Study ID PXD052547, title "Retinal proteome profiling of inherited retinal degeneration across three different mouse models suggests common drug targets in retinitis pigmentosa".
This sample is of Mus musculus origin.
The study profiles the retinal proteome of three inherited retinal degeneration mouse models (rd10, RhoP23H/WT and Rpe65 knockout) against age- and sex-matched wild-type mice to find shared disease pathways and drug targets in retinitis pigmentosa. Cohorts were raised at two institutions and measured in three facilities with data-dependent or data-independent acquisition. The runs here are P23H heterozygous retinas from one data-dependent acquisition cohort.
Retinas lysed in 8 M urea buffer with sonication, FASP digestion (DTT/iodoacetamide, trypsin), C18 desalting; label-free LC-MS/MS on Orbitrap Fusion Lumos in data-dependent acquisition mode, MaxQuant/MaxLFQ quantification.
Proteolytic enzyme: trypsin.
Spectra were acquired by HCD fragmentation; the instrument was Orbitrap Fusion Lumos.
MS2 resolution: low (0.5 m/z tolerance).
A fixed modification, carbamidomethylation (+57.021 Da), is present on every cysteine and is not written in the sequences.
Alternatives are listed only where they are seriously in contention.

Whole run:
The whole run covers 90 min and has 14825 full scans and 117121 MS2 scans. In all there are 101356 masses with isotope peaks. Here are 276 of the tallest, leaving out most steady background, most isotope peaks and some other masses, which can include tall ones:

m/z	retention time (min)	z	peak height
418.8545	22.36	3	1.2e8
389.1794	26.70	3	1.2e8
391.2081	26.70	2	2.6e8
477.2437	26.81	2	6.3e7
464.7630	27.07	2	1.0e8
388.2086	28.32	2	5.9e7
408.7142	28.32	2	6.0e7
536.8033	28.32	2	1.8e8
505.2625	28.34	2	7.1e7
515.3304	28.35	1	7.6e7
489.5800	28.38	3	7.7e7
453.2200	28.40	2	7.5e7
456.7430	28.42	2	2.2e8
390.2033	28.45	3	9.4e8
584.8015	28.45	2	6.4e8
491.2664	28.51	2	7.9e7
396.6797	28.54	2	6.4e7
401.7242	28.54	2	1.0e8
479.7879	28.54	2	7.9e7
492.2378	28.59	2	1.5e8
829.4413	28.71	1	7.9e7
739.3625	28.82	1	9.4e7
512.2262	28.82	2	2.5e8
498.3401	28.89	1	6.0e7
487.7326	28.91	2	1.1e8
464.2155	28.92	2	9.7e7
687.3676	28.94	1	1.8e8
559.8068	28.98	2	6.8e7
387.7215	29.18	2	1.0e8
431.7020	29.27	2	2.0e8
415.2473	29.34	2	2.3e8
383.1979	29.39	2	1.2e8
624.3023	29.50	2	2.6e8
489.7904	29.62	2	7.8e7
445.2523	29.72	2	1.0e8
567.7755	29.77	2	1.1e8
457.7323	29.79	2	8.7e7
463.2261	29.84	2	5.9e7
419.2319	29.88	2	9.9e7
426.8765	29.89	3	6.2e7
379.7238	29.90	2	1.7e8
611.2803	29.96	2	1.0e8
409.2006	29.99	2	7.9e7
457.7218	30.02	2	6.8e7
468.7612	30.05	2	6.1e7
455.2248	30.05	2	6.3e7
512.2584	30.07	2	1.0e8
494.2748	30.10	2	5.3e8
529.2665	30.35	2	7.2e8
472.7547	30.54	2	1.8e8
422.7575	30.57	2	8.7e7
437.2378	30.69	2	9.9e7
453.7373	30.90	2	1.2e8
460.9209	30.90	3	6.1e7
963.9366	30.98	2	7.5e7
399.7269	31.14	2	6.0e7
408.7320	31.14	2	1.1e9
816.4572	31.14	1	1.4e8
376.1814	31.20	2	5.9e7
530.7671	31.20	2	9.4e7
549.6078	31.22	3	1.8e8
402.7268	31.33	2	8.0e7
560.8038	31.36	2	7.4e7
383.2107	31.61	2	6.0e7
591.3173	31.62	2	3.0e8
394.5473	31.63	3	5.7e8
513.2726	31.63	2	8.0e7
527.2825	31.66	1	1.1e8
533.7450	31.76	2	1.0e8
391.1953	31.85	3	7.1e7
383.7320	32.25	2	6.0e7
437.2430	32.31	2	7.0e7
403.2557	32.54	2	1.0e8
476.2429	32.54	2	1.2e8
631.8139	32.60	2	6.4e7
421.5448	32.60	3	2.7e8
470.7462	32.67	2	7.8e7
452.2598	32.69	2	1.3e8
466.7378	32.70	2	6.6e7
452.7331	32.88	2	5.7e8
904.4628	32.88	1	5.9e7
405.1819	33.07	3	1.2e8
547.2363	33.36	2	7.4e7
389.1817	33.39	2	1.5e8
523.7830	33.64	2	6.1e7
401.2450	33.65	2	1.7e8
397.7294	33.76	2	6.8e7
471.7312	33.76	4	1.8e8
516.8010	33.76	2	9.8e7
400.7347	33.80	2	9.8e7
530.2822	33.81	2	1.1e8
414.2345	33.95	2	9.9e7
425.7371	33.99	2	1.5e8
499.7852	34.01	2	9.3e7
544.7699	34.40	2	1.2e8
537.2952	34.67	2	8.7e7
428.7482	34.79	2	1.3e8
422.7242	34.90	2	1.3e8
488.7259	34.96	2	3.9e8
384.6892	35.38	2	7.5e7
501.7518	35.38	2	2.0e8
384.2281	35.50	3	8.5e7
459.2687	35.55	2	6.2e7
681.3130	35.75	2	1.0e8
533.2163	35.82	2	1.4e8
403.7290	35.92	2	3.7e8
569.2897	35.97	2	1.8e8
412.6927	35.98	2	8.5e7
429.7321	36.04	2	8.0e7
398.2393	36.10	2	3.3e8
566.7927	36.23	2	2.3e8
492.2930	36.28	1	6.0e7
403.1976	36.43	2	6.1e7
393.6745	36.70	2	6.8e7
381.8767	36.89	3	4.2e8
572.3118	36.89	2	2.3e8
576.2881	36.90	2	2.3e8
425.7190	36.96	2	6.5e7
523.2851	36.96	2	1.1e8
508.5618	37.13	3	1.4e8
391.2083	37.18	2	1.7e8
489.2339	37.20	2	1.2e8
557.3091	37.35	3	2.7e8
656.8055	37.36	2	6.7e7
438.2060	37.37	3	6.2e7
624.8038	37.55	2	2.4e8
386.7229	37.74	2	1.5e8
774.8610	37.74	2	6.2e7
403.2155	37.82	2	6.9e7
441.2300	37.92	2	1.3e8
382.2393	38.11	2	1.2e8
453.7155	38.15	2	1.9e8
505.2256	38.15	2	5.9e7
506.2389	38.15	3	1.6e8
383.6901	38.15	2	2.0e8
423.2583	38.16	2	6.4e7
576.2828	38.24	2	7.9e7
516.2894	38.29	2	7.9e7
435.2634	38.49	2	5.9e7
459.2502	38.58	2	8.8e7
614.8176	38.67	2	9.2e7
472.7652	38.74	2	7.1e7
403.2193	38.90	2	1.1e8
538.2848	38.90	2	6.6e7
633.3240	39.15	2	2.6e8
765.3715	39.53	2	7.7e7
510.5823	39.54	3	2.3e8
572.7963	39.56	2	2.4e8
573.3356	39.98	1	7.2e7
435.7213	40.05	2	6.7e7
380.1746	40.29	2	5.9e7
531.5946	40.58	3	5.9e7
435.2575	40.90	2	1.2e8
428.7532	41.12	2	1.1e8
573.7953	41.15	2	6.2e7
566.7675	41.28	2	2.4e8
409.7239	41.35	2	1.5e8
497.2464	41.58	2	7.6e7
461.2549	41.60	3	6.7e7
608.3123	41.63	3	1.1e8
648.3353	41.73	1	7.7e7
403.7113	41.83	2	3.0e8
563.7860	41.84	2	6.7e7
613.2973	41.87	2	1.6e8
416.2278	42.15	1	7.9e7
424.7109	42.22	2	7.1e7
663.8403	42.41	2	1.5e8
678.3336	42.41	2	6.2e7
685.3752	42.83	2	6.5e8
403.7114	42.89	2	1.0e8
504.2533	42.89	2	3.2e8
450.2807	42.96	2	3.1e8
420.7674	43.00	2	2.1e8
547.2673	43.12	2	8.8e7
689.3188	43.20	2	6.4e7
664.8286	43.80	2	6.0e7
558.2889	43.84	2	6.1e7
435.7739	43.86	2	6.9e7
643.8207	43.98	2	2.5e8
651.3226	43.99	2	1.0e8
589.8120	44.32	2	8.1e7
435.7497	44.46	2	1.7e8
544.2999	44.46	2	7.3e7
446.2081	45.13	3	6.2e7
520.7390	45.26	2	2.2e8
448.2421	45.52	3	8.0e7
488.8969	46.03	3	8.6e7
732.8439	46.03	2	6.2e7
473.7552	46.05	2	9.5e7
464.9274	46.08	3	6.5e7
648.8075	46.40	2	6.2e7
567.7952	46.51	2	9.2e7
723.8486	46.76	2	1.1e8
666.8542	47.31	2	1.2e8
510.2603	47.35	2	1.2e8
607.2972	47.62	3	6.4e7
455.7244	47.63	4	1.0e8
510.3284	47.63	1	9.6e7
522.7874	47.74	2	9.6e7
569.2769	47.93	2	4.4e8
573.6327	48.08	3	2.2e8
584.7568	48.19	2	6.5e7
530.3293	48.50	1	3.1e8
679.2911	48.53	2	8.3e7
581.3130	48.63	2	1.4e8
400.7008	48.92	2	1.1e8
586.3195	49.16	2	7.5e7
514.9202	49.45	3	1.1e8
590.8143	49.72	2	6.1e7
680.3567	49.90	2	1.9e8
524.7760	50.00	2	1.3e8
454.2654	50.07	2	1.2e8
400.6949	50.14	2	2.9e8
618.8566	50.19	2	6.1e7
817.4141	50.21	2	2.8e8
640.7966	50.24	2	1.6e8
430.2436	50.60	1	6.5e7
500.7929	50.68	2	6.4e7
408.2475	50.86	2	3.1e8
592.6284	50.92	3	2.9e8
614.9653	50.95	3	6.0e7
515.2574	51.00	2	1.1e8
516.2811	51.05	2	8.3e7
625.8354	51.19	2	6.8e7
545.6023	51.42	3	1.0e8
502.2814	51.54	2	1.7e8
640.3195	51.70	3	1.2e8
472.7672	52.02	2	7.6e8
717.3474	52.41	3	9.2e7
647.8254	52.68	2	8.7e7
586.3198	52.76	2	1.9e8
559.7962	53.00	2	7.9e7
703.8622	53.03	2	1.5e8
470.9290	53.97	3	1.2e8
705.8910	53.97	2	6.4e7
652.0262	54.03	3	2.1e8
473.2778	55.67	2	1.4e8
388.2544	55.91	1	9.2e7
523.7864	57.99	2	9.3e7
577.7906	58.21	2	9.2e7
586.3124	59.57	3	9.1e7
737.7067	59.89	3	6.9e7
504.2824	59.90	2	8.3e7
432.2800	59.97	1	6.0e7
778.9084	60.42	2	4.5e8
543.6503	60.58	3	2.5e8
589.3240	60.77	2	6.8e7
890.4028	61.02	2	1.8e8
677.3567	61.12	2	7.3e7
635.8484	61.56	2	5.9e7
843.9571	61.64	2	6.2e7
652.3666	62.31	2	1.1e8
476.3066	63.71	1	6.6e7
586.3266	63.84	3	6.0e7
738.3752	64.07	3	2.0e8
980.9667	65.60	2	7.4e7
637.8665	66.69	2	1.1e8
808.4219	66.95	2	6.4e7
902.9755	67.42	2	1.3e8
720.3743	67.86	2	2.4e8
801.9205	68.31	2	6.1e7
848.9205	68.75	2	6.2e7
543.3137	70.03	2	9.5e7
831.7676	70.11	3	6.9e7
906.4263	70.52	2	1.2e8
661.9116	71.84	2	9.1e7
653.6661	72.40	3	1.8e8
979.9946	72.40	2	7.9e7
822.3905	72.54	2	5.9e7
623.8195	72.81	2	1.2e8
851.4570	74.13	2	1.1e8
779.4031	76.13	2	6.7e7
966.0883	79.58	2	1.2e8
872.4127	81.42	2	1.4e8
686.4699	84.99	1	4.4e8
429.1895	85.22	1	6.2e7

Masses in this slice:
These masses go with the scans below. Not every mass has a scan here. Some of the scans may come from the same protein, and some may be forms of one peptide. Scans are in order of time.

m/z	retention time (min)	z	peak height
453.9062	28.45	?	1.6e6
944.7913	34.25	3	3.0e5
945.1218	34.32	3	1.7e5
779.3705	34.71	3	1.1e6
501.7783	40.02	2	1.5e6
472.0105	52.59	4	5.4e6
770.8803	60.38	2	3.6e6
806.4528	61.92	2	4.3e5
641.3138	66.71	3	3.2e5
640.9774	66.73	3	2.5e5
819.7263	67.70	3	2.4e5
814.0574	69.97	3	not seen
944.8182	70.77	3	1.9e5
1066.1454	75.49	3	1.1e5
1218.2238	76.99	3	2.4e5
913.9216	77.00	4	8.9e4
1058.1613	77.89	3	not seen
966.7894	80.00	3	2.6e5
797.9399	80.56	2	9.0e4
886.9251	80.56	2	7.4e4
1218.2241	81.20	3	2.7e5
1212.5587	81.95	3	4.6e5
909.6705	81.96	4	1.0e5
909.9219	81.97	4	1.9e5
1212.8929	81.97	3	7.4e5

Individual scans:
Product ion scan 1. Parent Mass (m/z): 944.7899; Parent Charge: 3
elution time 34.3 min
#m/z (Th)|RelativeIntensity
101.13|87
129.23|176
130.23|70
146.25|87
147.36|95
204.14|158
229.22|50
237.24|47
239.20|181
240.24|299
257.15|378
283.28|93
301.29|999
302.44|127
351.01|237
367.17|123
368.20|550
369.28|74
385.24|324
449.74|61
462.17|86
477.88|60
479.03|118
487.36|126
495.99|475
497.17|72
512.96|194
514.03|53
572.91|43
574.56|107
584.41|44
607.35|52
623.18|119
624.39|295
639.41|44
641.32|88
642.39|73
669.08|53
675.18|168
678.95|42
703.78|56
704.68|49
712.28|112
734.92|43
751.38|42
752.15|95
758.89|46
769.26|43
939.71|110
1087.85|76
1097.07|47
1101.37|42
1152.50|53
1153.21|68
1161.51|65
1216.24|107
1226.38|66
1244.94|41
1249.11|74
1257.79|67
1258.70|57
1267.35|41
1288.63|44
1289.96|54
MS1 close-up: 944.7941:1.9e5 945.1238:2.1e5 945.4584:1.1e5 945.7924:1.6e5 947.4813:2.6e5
Candidate peptides:
1. QQQQQQQQQQQQQQQHVTSWPGK (prob. 0.99)
Source protein: Vascular endothelial zinc finger 1 (Vezf1, Q9Z162)
Interpreted peaks: y3 301.29 | b3-NH3 368.20 | b2 257.15 | b3 385.24 | b2-NH3 240.24 | b5-NH3 624.39 | b2-H2O 239.20 | y1-H2O or b2++ 129.23 | y6 675.18 | y2 204.14 | y4 487.36 | b3-H2O 367.17 | y12++ 712.28 | y5 574.56 | y1 147.36 | y3-H2O 283.28 | b5 641.32 | a1 101.13 | b3-NH3 M+1 369.28 | b20-H2O++ 1257.79 | a2 229.22 | y11-H2O++ 639.41 | y10++ 584.41 | y21++ 1288.63 | b6-H2O 751.38

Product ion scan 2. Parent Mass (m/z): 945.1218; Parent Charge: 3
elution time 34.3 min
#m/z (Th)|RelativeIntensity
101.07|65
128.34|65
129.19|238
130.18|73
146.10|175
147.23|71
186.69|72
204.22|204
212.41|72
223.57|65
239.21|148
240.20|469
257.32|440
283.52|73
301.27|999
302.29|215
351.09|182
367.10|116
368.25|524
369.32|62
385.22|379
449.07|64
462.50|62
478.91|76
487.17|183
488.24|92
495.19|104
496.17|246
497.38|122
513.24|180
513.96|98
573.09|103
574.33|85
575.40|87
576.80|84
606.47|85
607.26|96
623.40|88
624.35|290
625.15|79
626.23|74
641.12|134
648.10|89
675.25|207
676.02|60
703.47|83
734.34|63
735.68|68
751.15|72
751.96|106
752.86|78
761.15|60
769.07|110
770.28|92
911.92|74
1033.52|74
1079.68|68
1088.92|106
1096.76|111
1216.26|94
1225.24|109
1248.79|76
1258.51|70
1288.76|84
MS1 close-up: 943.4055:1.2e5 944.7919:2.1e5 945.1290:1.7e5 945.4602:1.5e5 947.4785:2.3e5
Candidate peptides:
1. QQQQQQQQQQQQQQQHVTSWPGK isolated at M+1 (prob. 0.65)
Source protein: Vascular endothelial zinc finger 1 (Vezf1, Q9Z162), if the peptide is right
Interpreted peaks: y3 301.27 | b3-NH3 368.25 | b2-NH3 240.20 | b2 or b4++ 257.32 | b3 385.22 | b5-NH3 624.35 | b4-NH3 496.17 | y1-H2O or b2++ 129.19 | y6 675.25 | y2 204.22 | y4 487.17 | b4 513.24 | b2-H2O 239.21 | b5 641.12 | b3-H2O 367.10 | y18++ 1096.76 | b4-H2O 495.19 | b5-H2O 623.40 | y21++ 1288.76 | y12-H2O++ 703.47 | b17++ 1079.68 | a1 101.07 | b3-NH3 M+1 369.32

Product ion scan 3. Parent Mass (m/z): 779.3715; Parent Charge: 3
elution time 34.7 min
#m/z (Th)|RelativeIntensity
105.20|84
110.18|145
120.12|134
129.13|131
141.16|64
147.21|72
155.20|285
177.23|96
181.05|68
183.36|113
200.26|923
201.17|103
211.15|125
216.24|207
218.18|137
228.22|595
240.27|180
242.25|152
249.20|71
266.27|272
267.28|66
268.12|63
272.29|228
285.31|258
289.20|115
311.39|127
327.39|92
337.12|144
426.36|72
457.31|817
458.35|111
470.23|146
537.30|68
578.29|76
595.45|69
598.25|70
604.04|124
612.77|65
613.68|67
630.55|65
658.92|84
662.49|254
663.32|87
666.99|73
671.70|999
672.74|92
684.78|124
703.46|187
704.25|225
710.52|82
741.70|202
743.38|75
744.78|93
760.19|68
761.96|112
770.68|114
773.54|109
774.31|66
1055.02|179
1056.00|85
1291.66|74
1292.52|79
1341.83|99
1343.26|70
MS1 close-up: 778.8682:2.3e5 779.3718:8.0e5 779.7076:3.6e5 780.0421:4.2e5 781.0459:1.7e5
Candidate peptides:
1. NLGFGGGSEEKKEEGGTSDPAAAK (prob. 0.90)
Source protein: Complexin-4 (Cplx4, Q80WM3)
Interpreted peaks: a2 or y2-H2O 200.26 | y5 457.31 | b2 228.22 | b3 285.31 | y3-NH3 272.29 | y23+++ 741.70 | y22++ 1055.02 | y2 218.18 | immonium F 120.12 | y1-H2O 129.13 | b2-NH3 211.15 | y21+++ 684.78 | y3 289.20 | y5 M+1 458.35 | prec-H2O+++ 773.54 | y8-NH3 743.38 | y1 147.21

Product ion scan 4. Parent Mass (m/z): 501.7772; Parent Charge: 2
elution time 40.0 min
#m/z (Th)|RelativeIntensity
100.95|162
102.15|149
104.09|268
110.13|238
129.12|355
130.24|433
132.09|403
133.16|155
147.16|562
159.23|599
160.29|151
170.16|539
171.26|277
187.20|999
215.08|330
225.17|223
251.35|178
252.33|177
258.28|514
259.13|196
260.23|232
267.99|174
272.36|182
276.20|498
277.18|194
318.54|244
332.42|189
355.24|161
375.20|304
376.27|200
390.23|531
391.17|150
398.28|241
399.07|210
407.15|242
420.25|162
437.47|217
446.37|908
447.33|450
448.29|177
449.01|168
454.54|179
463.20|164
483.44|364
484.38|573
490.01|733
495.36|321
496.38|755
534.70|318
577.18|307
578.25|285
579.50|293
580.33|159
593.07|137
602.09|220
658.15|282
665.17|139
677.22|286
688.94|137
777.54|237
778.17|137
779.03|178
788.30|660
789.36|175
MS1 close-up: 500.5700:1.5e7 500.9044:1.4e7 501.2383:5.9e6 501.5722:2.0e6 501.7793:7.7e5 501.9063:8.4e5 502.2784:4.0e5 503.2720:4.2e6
Candidate peptides: unknown

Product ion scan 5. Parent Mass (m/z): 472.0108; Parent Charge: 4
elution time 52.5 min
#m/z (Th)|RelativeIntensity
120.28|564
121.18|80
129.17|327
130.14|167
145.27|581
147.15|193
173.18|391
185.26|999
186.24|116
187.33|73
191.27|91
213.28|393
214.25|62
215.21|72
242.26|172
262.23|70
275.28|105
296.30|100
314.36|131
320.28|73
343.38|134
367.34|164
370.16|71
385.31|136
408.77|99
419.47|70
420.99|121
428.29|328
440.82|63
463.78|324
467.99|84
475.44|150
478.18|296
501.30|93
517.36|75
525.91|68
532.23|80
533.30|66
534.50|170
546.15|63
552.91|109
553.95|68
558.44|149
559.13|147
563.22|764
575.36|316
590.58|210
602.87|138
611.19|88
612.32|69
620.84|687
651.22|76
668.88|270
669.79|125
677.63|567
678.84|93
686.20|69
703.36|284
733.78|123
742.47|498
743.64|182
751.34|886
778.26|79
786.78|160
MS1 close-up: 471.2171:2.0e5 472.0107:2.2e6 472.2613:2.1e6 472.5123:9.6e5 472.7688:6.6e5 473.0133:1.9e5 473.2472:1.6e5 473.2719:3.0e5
Candidate peptides:
1. QQKQKQAN[Deamidated]GVVGSEAAIK (prob. 0.20)
2. GALDNLLAQLIAELGMDK (prob. 0.05)
Source protein: Translocation protein SEC63 homolog (Sec63, Q8VHE0), if the peptide is right
Interpreted peaks for the first candidate: y15++ or b6-H2O 751.34 | b14++ 742.47 | y1-H2O or b2++ 129.17 | b8++ 478.18 | b13-H2O++ 668.88 | y1 147.15 | y2-H2O 242.26 | y12++ 559.13 | b3 or b6++ 385.31 | b7++ 420.99

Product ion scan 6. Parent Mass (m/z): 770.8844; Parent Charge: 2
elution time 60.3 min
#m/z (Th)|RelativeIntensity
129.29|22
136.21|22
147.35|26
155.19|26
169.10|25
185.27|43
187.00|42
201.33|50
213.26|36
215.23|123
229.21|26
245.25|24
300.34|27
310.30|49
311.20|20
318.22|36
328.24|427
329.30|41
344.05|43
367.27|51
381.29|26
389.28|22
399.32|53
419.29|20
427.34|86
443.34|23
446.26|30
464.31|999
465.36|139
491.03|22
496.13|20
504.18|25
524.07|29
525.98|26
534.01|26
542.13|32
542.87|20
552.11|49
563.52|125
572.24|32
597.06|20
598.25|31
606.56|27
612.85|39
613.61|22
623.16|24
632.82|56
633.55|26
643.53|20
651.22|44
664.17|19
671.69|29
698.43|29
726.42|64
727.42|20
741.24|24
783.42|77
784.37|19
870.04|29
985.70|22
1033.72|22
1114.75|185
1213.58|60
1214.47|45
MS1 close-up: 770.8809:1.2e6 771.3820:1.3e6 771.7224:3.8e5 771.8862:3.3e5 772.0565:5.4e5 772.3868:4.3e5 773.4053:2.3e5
Candidate peptides:
1. VDLVDESGYVPGYK (prob. 0.99)
Source protein: Tubulin polymerization-promoting protein (Tppp, Q7TQD2)
Interpreted peaks: y4 464.31 | b3 328.24 | y10 1114.75 | y4 M+1 465.36 | y5 563.52 | b2 215.23 | b4 427.34 | y7 783.42 | y6 726.42 | a4 399.32 | y3 367.27 | y4-H2O 446.26 | a3 300.34 | immonium Y 136.21 | y6 M+1 727.42 | y7 M+1 784.37

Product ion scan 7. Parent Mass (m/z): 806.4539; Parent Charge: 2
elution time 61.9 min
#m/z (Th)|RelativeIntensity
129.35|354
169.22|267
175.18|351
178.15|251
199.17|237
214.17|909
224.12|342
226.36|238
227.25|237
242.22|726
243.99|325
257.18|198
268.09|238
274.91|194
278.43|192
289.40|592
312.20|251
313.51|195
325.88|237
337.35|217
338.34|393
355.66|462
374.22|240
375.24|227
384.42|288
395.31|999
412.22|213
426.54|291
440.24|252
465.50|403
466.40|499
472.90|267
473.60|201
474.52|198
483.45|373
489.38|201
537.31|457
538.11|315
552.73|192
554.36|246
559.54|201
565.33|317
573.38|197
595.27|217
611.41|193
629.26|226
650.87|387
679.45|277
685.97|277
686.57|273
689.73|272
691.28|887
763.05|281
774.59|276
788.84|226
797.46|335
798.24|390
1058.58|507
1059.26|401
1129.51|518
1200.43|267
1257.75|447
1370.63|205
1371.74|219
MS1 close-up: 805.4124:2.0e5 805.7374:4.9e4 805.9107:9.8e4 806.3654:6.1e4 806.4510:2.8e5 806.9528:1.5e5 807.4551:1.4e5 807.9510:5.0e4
Candidate peptides:
1. QLLGAAGGPGVAFVQAR (prob. 0.99)
Source protein: Ceroid-lipofuscinosis, neuronal 6 (Cln6, Q3U466)
Interpreted peaks: b4-NH3 395.31 | a2 214.17 | y6 691.28 | b2 242.22 | y12 1129.51 | y11 1058.58 | b5-NH3 466.40 | b6-NH3 537.31 | y14 1257.75 | b3-NH3 338.34 | b5 483.45 | y1 175.18 | b2-H2O 224.12 | prec-H2O++ 797.46 | y12++ 565.33 | a4 384.42 | y15++ 685.97 | y9++ 472.90 | b6 554.36 | y3 374.22 | y15 M+1 1371.74 | b3-H2O 337.35 | b4 412.22 | y15 1370.63 | b7 611.41

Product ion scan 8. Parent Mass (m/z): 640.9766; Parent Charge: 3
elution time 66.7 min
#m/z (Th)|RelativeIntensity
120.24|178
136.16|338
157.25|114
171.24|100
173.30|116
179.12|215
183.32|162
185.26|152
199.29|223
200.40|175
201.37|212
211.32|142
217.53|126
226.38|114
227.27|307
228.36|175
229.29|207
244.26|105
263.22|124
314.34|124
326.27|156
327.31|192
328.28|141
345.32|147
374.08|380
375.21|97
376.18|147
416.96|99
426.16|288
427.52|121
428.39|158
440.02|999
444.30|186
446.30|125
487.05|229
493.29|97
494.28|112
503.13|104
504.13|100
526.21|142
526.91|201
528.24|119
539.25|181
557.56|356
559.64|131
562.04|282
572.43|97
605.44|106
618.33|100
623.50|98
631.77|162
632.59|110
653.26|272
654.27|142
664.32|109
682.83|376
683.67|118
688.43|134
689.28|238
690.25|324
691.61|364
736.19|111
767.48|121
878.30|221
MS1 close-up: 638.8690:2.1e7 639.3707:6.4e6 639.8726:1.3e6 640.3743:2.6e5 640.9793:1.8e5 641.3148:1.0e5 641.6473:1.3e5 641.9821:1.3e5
Candidate peptides:
1. AGDTVIPLYIPQCGECK (prob. 0.99)
Source protein: Alcohol dehydrogenase class-3 (Adh5, P28474)
Interpreted peaks: y7++ 440.02 | y11++ 682.83 | b6 557.56 | immonium Y 136.16 | b5-H2O 426.16 | y5 653.26 | y7 878.30 | b5 444.30 | b4 345.32 | b8 767.48 | b3 244.26 | y4 493.29

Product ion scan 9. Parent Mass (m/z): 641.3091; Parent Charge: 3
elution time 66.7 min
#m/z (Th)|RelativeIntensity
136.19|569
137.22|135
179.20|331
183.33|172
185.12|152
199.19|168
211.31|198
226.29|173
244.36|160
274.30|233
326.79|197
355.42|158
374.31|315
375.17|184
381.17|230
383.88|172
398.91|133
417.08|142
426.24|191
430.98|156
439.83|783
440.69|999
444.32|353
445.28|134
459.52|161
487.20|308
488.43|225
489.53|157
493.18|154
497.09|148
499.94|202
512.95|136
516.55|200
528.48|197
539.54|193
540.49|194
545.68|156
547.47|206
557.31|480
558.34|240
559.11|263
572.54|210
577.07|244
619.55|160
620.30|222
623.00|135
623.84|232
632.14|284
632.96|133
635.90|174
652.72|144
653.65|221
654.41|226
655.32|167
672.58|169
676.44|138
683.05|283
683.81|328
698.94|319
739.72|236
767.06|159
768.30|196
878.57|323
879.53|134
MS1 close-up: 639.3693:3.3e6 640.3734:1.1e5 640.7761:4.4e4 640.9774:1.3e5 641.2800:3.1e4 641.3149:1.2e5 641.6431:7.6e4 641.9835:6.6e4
Candidate peptides:
1. AGDTVIPLYIPQCGECK isolated at M+1 (prob. 0.60)
2. AGDTVIPLYIPQ[Deamidated]CGECK (prob. 0.20)
Source protein: Alcohol dehydrogenase class-3 (Adh5, P28474), if the peptide is right
Interpreted peaks for the first candidate: y7++ 439.83 | immonium Y 136.19 | b6 557.31 | b5 444.32 | y7 878.57 | y11++ 683.05 | y12++ 739.72 | b7 654.41 | b5-H2O 426.24 | b3 244.36 | y4 493.18 | y7 M+1 879.53 | b5 M+1 445.28

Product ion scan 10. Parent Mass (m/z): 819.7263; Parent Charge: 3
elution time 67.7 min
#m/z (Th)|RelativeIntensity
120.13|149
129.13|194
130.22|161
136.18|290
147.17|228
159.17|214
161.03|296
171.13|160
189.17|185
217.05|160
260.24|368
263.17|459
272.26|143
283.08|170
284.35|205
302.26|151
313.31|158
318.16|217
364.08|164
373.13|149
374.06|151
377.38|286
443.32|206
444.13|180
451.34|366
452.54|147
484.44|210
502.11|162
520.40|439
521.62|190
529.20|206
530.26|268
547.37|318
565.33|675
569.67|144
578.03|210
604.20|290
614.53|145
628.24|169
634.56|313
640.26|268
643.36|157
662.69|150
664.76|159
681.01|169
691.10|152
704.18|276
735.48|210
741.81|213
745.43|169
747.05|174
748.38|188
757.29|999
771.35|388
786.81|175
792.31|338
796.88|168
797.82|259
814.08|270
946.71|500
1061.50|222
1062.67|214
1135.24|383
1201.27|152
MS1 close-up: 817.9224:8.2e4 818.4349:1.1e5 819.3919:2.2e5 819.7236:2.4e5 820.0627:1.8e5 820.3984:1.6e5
Candidate peptides:
1. STM[Oxidation]DNPTTTQYANLMHNFILK isolated at M+1 (prob. 0.70)
2. STM[Oxidation]DNPTTTQYAN[Deamidated]LMHNFILK (prob. 0.10)
Source protein: Dynein light chain roadblock-type 1 (Dynlrb1, P62627), if the peptide is right
Interpreted peaks for the first candidate: b5 565.33 | y16++ 946.71 | y4 520.40 | y6 771.35 | y2 260.24 | b4 451.34 | b10++ 547.37 | y5 634.56 | immonium Y 136.18 | y1 147.17 | y18++ 1061.50 | b3-H2O or y5++ 318.16 | y1-H2O 129.13 | b2 189.17 | b7-H2O 745.43 | y13++ 796.88 | b2-H2O 171.13 | b12++ 664.76 | immonium F 120.13

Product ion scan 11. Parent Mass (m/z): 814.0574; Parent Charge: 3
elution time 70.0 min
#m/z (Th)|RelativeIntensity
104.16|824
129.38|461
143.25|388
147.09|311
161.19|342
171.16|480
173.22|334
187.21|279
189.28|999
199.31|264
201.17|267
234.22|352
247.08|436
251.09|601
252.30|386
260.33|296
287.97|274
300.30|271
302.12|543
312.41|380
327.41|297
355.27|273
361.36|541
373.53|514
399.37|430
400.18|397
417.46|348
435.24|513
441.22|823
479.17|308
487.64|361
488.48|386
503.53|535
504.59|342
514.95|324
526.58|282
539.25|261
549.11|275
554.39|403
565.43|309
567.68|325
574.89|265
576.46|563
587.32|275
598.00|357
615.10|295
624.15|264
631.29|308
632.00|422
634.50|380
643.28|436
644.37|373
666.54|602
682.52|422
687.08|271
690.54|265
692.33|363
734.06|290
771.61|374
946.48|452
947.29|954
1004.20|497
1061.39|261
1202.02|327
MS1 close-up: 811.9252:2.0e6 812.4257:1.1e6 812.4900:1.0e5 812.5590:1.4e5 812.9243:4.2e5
Candidate peptides:
1. STMDNPTTTQYANLMHNFILK (prob. 0.99)
Source protein: Dynein light chain roadblock-type 1 (Dynlrb1, P62627)
Interpreted peaks: b2 189.28 | immonium M 104.16 | y3 373.53 | b4 435.24 | y16++ 946.48 | y11++ 682.52 | y5 634.50 | y6 771.61 | a2 161.19 | y1 147.09 | y2 260.33 | y3++ 187.21 | b5 549.11 | y3-H2O 355.27 | b10++ 539.25 | y18++ 1061.39

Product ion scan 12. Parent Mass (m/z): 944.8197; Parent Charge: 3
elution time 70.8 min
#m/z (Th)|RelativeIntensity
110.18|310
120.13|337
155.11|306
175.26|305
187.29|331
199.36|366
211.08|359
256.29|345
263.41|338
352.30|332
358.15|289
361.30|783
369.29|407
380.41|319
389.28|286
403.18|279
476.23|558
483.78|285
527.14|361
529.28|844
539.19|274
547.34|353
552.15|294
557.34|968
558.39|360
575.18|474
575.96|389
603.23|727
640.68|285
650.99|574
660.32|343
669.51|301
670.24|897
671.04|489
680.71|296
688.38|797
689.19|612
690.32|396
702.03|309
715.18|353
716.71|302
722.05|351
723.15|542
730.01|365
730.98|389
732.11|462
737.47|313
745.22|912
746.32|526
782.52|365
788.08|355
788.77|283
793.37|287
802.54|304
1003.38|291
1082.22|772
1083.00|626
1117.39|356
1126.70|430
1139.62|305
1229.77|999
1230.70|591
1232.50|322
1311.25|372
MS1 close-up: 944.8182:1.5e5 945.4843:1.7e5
Candidate peptides:
1. LPGTWDPATHQGGNGILLEGELVDVSR isolated at M+1 (prob. 0.40)
2. LPGTWDPATHQGGN[Deamidated]GILLEGELVDVSR (prob. 0.30)
3. LPGTWDPATHQ[Deamidated]GGNGILLEGELVDVSR (prob. 0.15)
Source protein: Arpin (Arpin, Q9D0A3)
Interpreted peaks for the first candidate: y11 1229.77 | b15++ 745.22 | b6 670.24 | y6 688.38 | y3 361.30 | y11 M+1 1230.70 | y4 476.23 | y5 575.18 | b4 369.29 | y25++ 1311.25 | b2 211.08 | y23++ 1232.50 | immonium H 110.18 | y1 175.26 | b14++ 716.71 | y9 1003.38 | b16-NH3++ or b16-H2O++ 793.37 | b10++ 539.19

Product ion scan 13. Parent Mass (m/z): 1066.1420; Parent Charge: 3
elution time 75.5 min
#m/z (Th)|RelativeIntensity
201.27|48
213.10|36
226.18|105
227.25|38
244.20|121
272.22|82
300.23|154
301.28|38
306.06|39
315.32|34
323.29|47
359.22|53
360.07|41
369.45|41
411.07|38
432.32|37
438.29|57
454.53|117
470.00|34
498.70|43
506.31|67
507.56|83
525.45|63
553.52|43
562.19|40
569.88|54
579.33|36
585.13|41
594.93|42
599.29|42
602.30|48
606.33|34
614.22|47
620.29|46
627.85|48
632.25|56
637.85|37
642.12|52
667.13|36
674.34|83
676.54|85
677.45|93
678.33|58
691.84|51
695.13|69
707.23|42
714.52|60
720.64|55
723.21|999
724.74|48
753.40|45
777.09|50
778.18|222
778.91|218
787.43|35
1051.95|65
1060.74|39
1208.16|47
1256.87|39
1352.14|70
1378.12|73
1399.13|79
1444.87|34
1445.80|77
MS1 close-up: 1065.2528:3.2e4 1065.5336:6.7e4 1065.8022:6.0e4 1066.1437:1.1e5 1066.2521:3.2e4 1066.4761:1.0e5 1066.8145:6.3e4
Candidate peptides:
1. DNSDFDLLTVSETANEPPQDEGNSFNSPR isolated at M+1 (prob. 0.55)
Source protein: Eukaryotic translation initiation factor 3 subunit D (Eif3d, O70194), if the peptide is right
Interpreted peaks: y13++ 723.21 | b3-NH3 300.23 | y12++ 674.34 | y2 272.22 | y3 359.22 | y5-H2O 602.30 | y5 620.29 | y6 707.23 | b4 432.32 | b2-NH3 213.10 | b5 579.33 | y14++ 787.43

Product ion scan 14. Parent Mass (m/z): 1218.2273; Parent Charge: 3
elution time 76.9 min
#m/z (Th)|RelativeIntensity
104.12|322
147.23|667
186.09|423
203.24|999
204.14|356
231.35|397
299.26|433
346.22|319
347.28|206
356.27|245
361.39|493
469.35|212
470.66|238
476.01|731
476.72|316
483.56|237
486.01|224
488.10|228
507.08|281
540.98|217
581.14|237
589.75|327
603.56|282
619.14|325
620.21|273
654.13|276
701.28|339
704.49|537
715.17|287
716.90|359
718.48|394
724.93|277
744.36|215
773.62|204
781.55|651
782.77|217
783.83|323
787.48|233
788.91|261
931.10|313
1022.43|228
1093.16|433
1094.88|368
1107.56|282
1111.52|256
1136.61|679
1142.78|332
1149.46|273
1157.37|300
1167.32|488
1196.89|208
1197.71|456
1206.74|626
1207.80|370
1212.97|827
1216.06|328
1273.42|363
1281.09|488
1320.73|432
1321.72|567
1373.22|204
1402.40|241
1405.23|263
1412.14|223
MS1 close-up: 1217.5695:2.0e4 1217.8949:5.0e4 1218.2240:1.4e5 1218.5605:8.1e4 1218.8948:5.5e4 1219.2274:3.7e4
Candidate peptides:
1. MVDEDQDEEEEKDSILGQLQNLQNM[Oxidation]DLDTIK isolated at M+1 (prob. 0.85)
Source protein: Complexin-4 (Cplx4, Q80WM3)
Interpreted peaks: a2 203.24 | y1 147.23 | y13++ 781.55 | y10 1206.74 | y6 704.49 | y3 361.39 | y22++ 1281.09 | y11 1320.73 | b2 231.35 | b6 718.48 | y10 M+1 1207.80 | immonium M 104.12 | b3 346.22 | y12++ 724.93 | y8++ 483.56

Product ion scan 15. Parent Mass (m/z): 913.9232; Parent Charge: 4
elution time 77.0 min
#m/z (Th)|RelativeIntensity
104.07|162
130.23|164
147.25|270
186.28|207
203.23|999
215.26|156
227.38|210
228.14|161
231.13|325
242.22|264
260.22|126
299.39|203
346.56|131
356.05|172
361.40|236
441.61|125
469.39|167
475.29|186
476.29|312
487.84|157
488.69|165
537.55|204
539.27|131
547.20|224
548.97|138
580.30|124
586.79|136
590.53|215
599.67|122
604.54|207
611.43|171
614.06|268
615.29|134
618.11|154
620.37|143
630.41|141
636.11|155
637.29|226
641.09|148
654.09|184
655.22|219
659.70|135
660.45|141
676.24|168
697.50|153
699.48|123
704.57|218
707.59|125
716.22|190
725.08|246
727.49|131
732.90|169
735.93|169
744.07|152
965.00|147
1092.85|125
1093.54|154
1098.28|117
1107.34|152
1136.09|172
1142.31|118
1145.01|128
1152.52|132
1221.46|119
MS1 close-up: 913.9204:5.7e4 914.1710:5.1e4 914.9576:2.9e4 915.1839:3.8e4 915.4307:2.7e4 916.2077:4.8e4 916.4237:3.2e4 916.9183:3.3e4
Candidate peptides:
1. MVDEDQDEEEEKDSILGQLQNLQNM[Oxidation]DLDTIK isolated at M+1 (prob. 0.80)
Source protein: Complexin-4 (Cplx4, Q80WM3), if the peptide is right
Interpreted peaks: a2 203.23 | b2 231.13 | y4 476.29 | y1 147.25 | y2-H2O 242.22 | y12++ 725.08 | y3 361.40 | y6 704.57 | b4 475.29 | y1-NH3 130.23 | immonium M 104.07 | y9 1093.54 | y20++ 1152.52 | y2 260.22

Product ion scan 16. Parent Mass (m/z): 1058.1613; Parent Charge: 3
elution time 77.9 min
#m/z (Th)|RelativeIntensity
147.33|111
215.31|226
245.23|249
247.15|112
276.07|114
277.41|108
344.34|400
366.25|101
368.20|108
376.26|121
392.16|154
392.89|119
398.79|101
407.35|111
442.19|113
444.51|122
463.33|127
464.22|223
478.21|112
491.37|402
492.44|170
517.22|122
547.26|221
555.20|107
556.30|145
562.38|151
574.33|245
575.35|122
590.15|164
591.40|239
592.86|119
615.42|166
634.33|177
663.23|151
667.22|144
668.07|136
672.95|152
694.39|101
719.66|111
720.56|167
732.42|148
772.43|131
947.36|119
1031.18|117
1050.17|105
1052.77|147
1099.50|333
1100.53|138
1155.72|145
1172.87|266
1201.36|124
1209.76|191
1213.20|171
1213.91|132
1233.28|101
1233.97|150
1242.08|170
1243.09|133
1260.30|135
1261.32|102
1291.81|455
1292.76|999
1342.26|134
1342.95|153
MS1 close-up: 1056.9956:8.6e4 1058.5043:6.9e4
Candidate peptides:
1. VDEFVTGNLSFDQINQAFDLM[Oxidation]HSGDSIR isolated at M+1 (prob. 0.50)
2. VDEFVTGNLSFDQIN[Deamidated]QAFDLM[Oxidation]HSGDSIR (prob. 0.15)
3. VDEFVTGNLSFDQ[Deamidated]INQAFDLM[Oxidation]HSGDSIR (prob. 0.05)
4. VDEFVTGN[Deamidated]LSFDQINQAFDLM[Oxidation]HSGDSIR (prob. 0.05)
Source protein: Alcohol dehydrogenase class-3 (Adh5, P28474), if the peptide is right
Interpreted peaks for the first candidate: y23++ 1291.81 | b4 491.37 | b3 344.34 | y19++ 1099.50 | b2 215.31 | y5 547.26 | b11 1209.76 | y6 634.33 | b4 M+1 492.44 | a5 562.38 | y20++ 1155.72 | a4 463.33 | b21++ 1201.36

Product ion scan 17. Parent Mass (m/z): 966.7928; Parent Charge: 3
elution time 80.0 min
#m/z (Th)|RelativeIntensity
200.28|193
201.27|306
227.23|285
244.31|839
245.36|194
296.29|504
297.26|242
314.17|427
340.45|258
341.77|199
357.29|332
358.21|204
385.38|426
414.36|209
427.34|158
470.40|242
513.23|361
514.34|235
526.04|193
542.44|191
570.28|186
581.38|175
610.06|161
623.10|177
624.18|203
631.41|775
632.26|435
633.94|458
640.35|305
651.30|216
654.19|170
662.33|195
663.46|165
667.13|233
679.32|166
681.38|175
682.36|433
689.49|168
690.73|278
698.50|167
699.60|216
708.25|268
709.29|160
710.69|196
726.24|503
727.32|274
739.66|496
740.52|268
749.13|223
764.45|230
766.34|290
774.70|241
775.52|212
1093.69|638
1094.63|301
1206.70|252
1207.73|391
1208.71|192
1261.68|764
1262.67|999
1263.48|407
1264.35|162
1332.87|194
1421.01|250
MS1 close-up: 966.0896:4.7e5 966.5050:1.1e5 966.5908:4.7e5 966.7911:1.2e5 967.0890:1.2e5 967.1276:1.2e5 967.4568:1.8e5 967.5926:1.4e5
Candidate peptides:
1. RLS[Phospho]LESEGANEGATAAPELSALEEAFR (prob. 0.40)
2. RLSLES[Phospho]EGANEGATAAPELSALEEAFR (prob. 0.40)
Source protein: Tubulin polymerization-promoting protein (Tppp, Q7TQD2), if the peptide is right
Interpreted peaks for the first candidate: y11++ 631.41 | y11 1261.68 | b11++ 633.94 | b6 766.34 | b5++ 340.45 | y12++ 667.13 | y6 764.45 | b14-H3PO4++ 699.60 | y5 651.30 | b5-NH3 or b12++ 662.33 | y12 1332.87 | b5-H3PO4 581.38 | b5 679.32

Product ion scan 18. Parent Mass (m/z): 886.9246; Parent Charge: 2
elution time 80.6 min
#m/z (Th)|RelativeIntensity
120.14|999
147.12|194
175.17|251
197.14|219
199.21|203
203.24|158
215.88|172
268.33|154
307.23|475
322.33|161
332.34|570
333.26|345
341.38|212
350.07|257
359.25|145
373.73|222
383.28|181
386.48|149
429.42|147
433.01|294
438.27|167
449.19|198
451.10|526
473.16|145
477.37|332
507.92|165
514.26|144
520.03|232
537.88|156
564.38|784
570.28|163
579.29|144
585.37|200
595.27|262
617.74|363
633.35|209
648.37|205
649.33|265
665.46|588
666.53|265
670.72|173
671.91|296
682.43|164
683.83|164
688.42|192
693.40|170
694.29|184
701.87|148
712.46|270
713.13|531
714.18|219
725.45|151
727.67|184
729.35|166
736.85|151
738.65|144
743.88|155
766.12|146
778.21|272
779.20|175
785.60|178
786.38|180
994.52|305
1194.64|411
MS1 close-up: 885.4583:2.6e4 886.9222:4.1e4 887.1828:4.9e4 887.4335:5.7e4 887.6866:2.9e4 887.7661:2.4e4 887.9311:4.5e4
Candidate peptides:
1. DSFTQSLESLTSGLCK (prob. 0.99)
Source protein: Lysine-specific demethylase 3B (Kdm3b, Q6ZPY7)
Interpreted peaks: immonium F 120.14 | y5 564.38 | y6 665.46 | b3-H2O 332.34 | b4 451.10 | y2 307.23 | y11 1194.64 | y4 477.37 | y9 994.52 | y13++ 712.46 | b6-NH3 649.33 | y6 M+1 666.53 | b3 350.07 | a2 175.17 | b6-H2O or y6-NH3 648.37 | y1 147.12 | a3 322.33 | b2 203.24 | b5 579.29

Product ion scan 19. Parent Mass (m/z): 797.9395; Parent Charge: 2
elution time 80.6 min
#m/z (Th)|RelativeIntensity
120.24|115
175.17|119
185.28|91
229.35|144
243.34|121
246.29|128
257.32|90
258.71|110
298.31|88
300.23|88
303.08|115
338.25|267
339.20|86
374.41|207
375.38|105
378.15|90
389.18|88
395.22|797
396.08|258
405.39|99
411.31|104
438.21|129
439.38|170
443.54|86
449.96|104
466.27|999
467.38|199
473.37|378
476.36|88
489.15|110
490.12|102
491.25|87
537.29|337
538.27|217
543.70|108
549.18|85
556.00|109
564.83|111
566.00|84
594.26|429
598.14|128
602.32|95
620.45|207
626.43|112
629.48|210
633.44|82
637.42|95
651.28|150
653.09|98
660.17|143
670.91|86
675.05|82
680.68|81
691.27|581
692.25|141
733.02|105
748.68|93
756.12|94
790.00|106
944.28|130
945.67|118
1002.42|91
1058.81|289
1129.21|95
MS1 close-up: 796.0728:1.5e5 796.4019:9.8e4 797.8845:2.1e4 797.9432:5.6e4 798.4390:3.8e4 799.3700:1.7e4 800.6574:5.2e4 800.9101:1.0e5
Against scan 7, this peptide measures about 17.03 Da lighter. The peaks in common include scan 7's y1, y3 and y6. Shifted by that mass: that scan's b4 to 395.22, b5 to 466.27, b6 to 537.29, b7 to 594.26.
Candidate peptides:
1. [Gln->pyro-Glu]-QLLGAAGGPGVAFVQAR (prob. 0.99)
Source protein: Ceroid-lipofuscinosis, neuronal 6 (Cln6, Q3U466)
Interpreted peaks: b5 466.27 | b4 395.22 | y6 691.27 | b7 594.26 | y4 473.37 | b6 537.29 | b3 338.25 | b4 M+1 396.08 | y14++ 629.48 | y3 374.41 | y5 620.45 | b5 M+1 467.38 | b8 651.28 | y6 M+1 692.25 | a5 438.21 | y2 246.29 | y1 175.17 | immonium F 120.24 | y5-H2O 602.32 | b4-NH3 378.15 | b8-H2O 633.44

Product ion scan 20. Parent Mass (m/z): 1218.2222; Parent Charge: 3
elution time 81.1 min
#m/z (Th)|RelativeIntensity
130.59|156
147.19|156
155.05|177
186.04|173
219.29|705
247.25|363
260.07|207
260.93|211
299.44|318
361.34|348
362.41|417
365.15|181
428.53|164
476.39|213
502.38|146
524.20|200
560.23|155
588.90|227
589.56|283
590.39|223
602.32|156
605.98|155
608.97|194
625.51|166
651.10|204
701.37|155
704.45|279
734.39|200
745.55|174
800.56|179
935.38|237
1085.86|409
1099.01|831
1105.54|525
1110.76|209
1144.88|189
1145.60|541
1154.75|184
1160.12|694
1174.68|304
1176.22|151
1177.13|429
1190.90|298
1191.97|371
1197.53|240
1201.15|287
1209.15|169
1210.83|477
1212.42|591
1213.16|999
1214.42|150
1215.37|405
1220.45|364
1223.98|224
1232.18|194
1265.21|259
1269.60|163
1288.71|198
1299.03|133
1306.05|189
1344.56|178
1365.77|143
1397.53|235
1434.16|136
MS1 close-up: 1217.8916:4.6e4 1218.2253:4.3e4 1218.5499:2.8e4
Candidate peptides:
1. M[Oxidation]VDEDQDEEEEKDSILGQLQN[Deamidated]LQNMDLDTIK (prob. 0.45)
2. M[Oxidation]VDEDQDEEEEKDSILGQLQNLQN[Deamidated]MDLDTIK (prob. 0.15)
3. M[Oxidation]VDEDQDEEEEKDSILGQLQNLQ[Deamidated]NMDLDTIK (prob. 0.15)
4. M[Oxidation]VDEDQDEEEEKDSILGQLQ[Deamidated]NLQNMDLDTIK (prob. 0.10)
Source protein: Complexin-4 (Cplx4, Q80WM3)
Interpreted peaks for the first candidate: a2 219.29 | prec-H2O+++ 1212.42 | b3 362.41 | b2 247.25 | y3 361.34 | b20++ 1174.68 | y10 1190.90 | y5 589.56 | y6 704.45 | y4 476.39 | b19++ 1110.76 | b6 734.39 | b22++ or y11-NH3 1288.71 | b21++ 1232.18 | y20++ 1144.88 | y21++ 1209.15 | y1 147.19 | b11 1365.77

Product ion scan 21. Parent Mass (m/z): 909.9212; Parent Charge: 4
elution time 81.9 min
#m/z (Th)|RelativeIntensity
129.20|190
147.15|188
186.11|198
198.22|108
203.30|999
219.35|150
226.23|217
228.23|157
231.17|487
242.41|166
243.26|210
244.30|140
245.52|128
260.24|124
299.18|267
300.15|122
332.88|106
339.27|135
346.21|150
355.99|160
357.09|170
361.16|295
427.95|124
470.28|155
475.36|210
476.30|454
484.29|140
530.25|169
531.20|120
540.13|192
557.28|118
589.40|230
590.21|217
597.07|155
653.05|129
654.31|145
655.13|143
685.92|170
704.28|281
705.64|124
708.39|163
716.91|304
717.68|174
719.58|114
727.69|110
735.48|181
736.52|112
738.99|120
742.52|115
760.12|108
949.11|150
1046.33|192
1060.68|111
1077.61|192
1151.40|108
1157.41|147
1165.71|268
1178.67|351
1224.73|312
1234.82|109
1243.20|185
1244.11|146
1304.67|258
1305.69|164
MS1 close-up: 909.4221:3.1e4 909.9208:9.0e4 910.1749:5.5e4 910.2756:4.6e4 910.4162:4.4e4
Candidate peptides:
1. MVDEDQDEEEEKDSILGQLQNLQNMDLDTIK isolated at M+1 (prob. 0.80)
Source protein: Complexin-4 (Cplx4, Q80WM3), if the peptide is right
Interpreted peaks: a2 203.30 | b2 231.17 | y4 476.30 | y12++ 716.91 | y3 361.16 | y6 704.28 | y11 1304.67 | y5 589.40 | y8++ or b4 475.36 | y9 1077.61 | y1 147.15 | y11 M+1 1305.69 | b3 346.21 | y11++ 653.05 | y2 260.24

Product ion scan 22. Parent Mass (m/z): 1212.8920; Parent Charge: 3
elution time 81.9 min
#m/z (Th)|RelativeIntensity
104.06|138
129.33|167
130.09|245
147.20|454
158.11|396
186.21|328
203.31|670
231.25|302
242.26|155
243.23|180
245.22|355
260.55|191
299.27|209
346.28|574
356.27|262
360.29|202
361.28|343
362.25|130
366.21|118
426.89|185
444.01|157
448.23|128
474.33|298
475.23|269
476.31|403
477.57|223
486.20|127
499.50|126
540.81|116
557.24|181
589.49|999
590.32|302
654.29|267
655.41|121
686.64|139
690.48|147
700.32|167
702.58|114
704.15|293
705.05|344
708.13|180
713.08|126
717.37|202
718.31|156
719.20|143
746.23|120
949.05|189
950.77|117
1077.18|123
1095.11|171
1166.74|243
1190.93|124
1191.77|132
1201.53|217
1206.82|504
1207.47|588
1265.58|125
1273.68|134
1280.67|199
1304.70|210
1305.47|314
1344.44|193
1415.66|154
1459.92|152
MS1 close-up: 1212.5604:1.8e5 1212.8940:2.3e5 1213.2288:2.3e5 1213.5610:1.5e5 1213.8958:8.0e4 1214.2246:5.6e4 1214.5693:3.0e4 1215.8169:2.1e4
Candidate peptides:
1. MVDEDQDEEEEKDSILGQLQNLQNMDLDTIK isolated at M+1 (prob. 0.35)
2. MVDEDQDEEEEKDSILGQLQN[Deamidated]LQNMDLDTIK (prob. 0.20)
3. MVDEDQDEEEEKDSILGQ[Deamidated]LQNLQNMDLDTIK (prob. 0.15)
4. MVDEDQDEEEEKDSILGQLQ[Deamidated]NLQNMDLDTIK (prob. 0.10)
Source protein: Complexin-4 (Cplx4, Q80WM3), if the peptide is right
Interpreted peaks for the first candidate: y5 589.49 | a2 203.31 | b3 346.28 | prec-H2O+++ 1206.82 | y1 147.20 | y4 476.31 | y3 361.28 | b2 231.25 | b20++ 1166.74 | y11 1304.70 | b23++ 1344.44 | y2-NH3 243.23 | b6-H2O 700.32 | y2-H2O 242.26 | y12-NH3 1415.66 | y25++ 1459.92 | immonium M 104.06

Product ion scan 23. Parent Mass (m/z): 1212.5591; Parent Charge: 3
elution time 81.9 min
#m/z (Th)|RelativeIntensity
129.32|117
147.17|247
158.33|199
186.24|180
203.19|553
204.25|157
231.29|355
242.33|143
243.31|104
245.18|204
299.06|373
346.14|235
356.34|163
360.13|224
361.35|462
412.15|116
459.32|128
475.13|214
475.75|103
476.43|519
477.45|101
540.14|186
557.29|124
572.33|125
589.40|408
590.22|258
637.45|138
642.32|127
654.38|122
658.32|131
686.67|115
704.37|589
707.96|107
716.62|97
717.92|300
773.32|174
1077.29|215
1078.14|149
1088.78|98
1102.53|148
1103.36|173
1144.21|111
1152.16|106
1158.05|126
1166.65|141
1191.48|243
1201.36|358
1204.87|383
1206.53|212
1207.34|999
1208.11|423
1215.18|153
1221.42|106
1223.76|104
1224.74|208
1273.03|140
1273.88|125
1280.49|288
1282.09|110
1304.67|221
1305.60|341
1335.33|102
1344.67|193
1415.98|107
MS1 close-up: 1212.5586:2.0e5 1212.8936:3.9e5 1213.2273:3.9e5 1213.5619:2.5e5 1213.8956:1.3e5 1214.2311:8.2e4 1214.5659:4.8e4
Candidate peptides:
1. MVDEDQDEEEEKDSILGQLQNLQNMDLDTIK (prob. 0.99)
Source protein: Complexin-4 (Cplx4, Q80WM3)
Interpreted peaks: y6 704.37 | a2 203.19 | y4 476.43 | y3 361.35 | y5 589.40 | b2 231.29 | b22++ 1280.49 | y1 147.17 | b3 346.14 | y11 1304.67 | y9 1077.29 | b4 475.13 | y9 M+1 1078.14 | b19++ 1102.53 | b20++ 1166.65 | y22++ 1273.03 | y4-NH3 459.32 | y5-NH3 or b5-H2O 572.33 | y20++ 1144.21 | b21++ 1223.76 | b23-H2O++ 1335.33 | y4 M+1 477.45

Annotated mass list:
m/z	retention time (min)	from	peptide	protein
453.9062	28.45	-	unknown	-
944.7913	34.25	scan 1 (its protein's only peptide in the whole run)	QQQQQQQQQQQQQQQHVTSWPGK	Vezf1 (rests on one peptide)
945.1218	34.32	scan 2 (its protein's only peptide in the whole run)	QQQQQQQQQQQQQQQHVTSWPGK isolated at M+1 (uncertain)	Vezf1, if the peptide is right (rests on one peptide)
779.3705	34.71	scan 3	NLGFGGGSEEKKEEGGTSDPAAAK	Cplx4
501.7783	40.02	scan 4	unknown	-
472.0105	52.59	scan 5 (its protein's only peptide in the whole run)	QQKQKQAN[Deamidated]GVVGSEAAIK (only a guess)	Sec63, if the peptide is right (rests on one peptide)
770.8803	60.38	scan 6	VDLVDESGYVPGYK	Tppp
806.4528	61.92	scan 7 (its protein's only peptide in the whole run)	QLLGAAGGPGVAFVQAR	Cln6 (rests on one peptide)
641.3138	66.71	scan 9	AGDTVIPLYIPQCGECK isolated at M+1 (uncertain)	Adh5, if the peptide is right
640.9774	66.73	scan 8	AGDTVIPLYIPQCGECK	Adh5
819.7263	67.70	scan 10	STM[Oxidation]DNPTTTQYANLMHNFILK isolated at M+1 (uncertain)	Dynlrb1, if the peptide is right
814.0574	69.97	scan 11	STMDNPTTTQYANLMHNFILK	Dynlrb1
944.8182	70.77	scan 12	LPGTWDPATHQGGNGILLEGELVDVSR isolated at M+1 (modification uncertain)	Arpin
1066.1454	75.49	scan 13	DNSDFDLLTVSETANEPPQDEGNSFNSPR isolated at M+1 (uncertain)	Eif3d, if the peptide is right
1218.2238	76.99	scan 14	MVDEDQDEEEEKDSILGQLQNLQNM[Oxidation]DLDTIK isolated at M+1	Cplx4
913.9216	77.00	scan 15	MVDEDQDEEEEKDSILGQLQNLQNM[Oxidation]DLDTIK isolated at M+1 (uncertain)	Cplx4, if the peptide is right
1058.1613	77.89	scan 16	VDEFVTGNLSFDQINQAFDLM[Oxidation]HSGDSIR isolated at M+1 (only a guess)	Adh5, if the peptide is right
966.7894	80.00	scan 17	RLS[Phospho]LESEGANEGATAAPELSALEEAFR (only a guess)	Tppp, if the peptide is right
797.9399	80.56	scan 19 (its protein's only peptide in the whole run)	[Gln->pyro-Glu]-QLLGAAGGPGVAFVQAR	Cln6 (rests on one peptide)
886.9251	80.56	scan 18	DSFTQSLESLTSGLCK	Kdm3b
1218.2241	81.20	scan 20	M[Oxidation]VDEDQDEEEEKDSILGQLQN[Deamidated]LQNMDLDTIK (site uncertain)	Cplx4
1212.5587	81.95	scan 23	MVDEDQDEEEEKDSILGQLQNLQNMDLDTIK	Cplx4
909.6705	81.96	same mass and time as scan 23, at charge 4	MVDEDQDEEEEKDSILGQLQNLQNMDLDTIK	Cplx4
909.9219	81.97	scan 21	MVDEDQDEEEEKDSILGQLQNLQNMDLDTIK isolated at M+1 (uncertain)	Cplx4, if the peptide is right
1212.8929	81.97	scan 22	MVDEDQDEEEEKDSILGQLQNLQNMDLDTIK isolated at M+1 (only a guess)	Cplx4, if the peptide is right

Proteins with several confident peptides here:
- Scans 3, 14, 20 and 23: 2 peptides of Complexin-4 (Cplx4, Q80WM3). These scans cover residues 15-38 and 109-139 of its 160 residues. Scans 15, 21 and 22 may belong here too.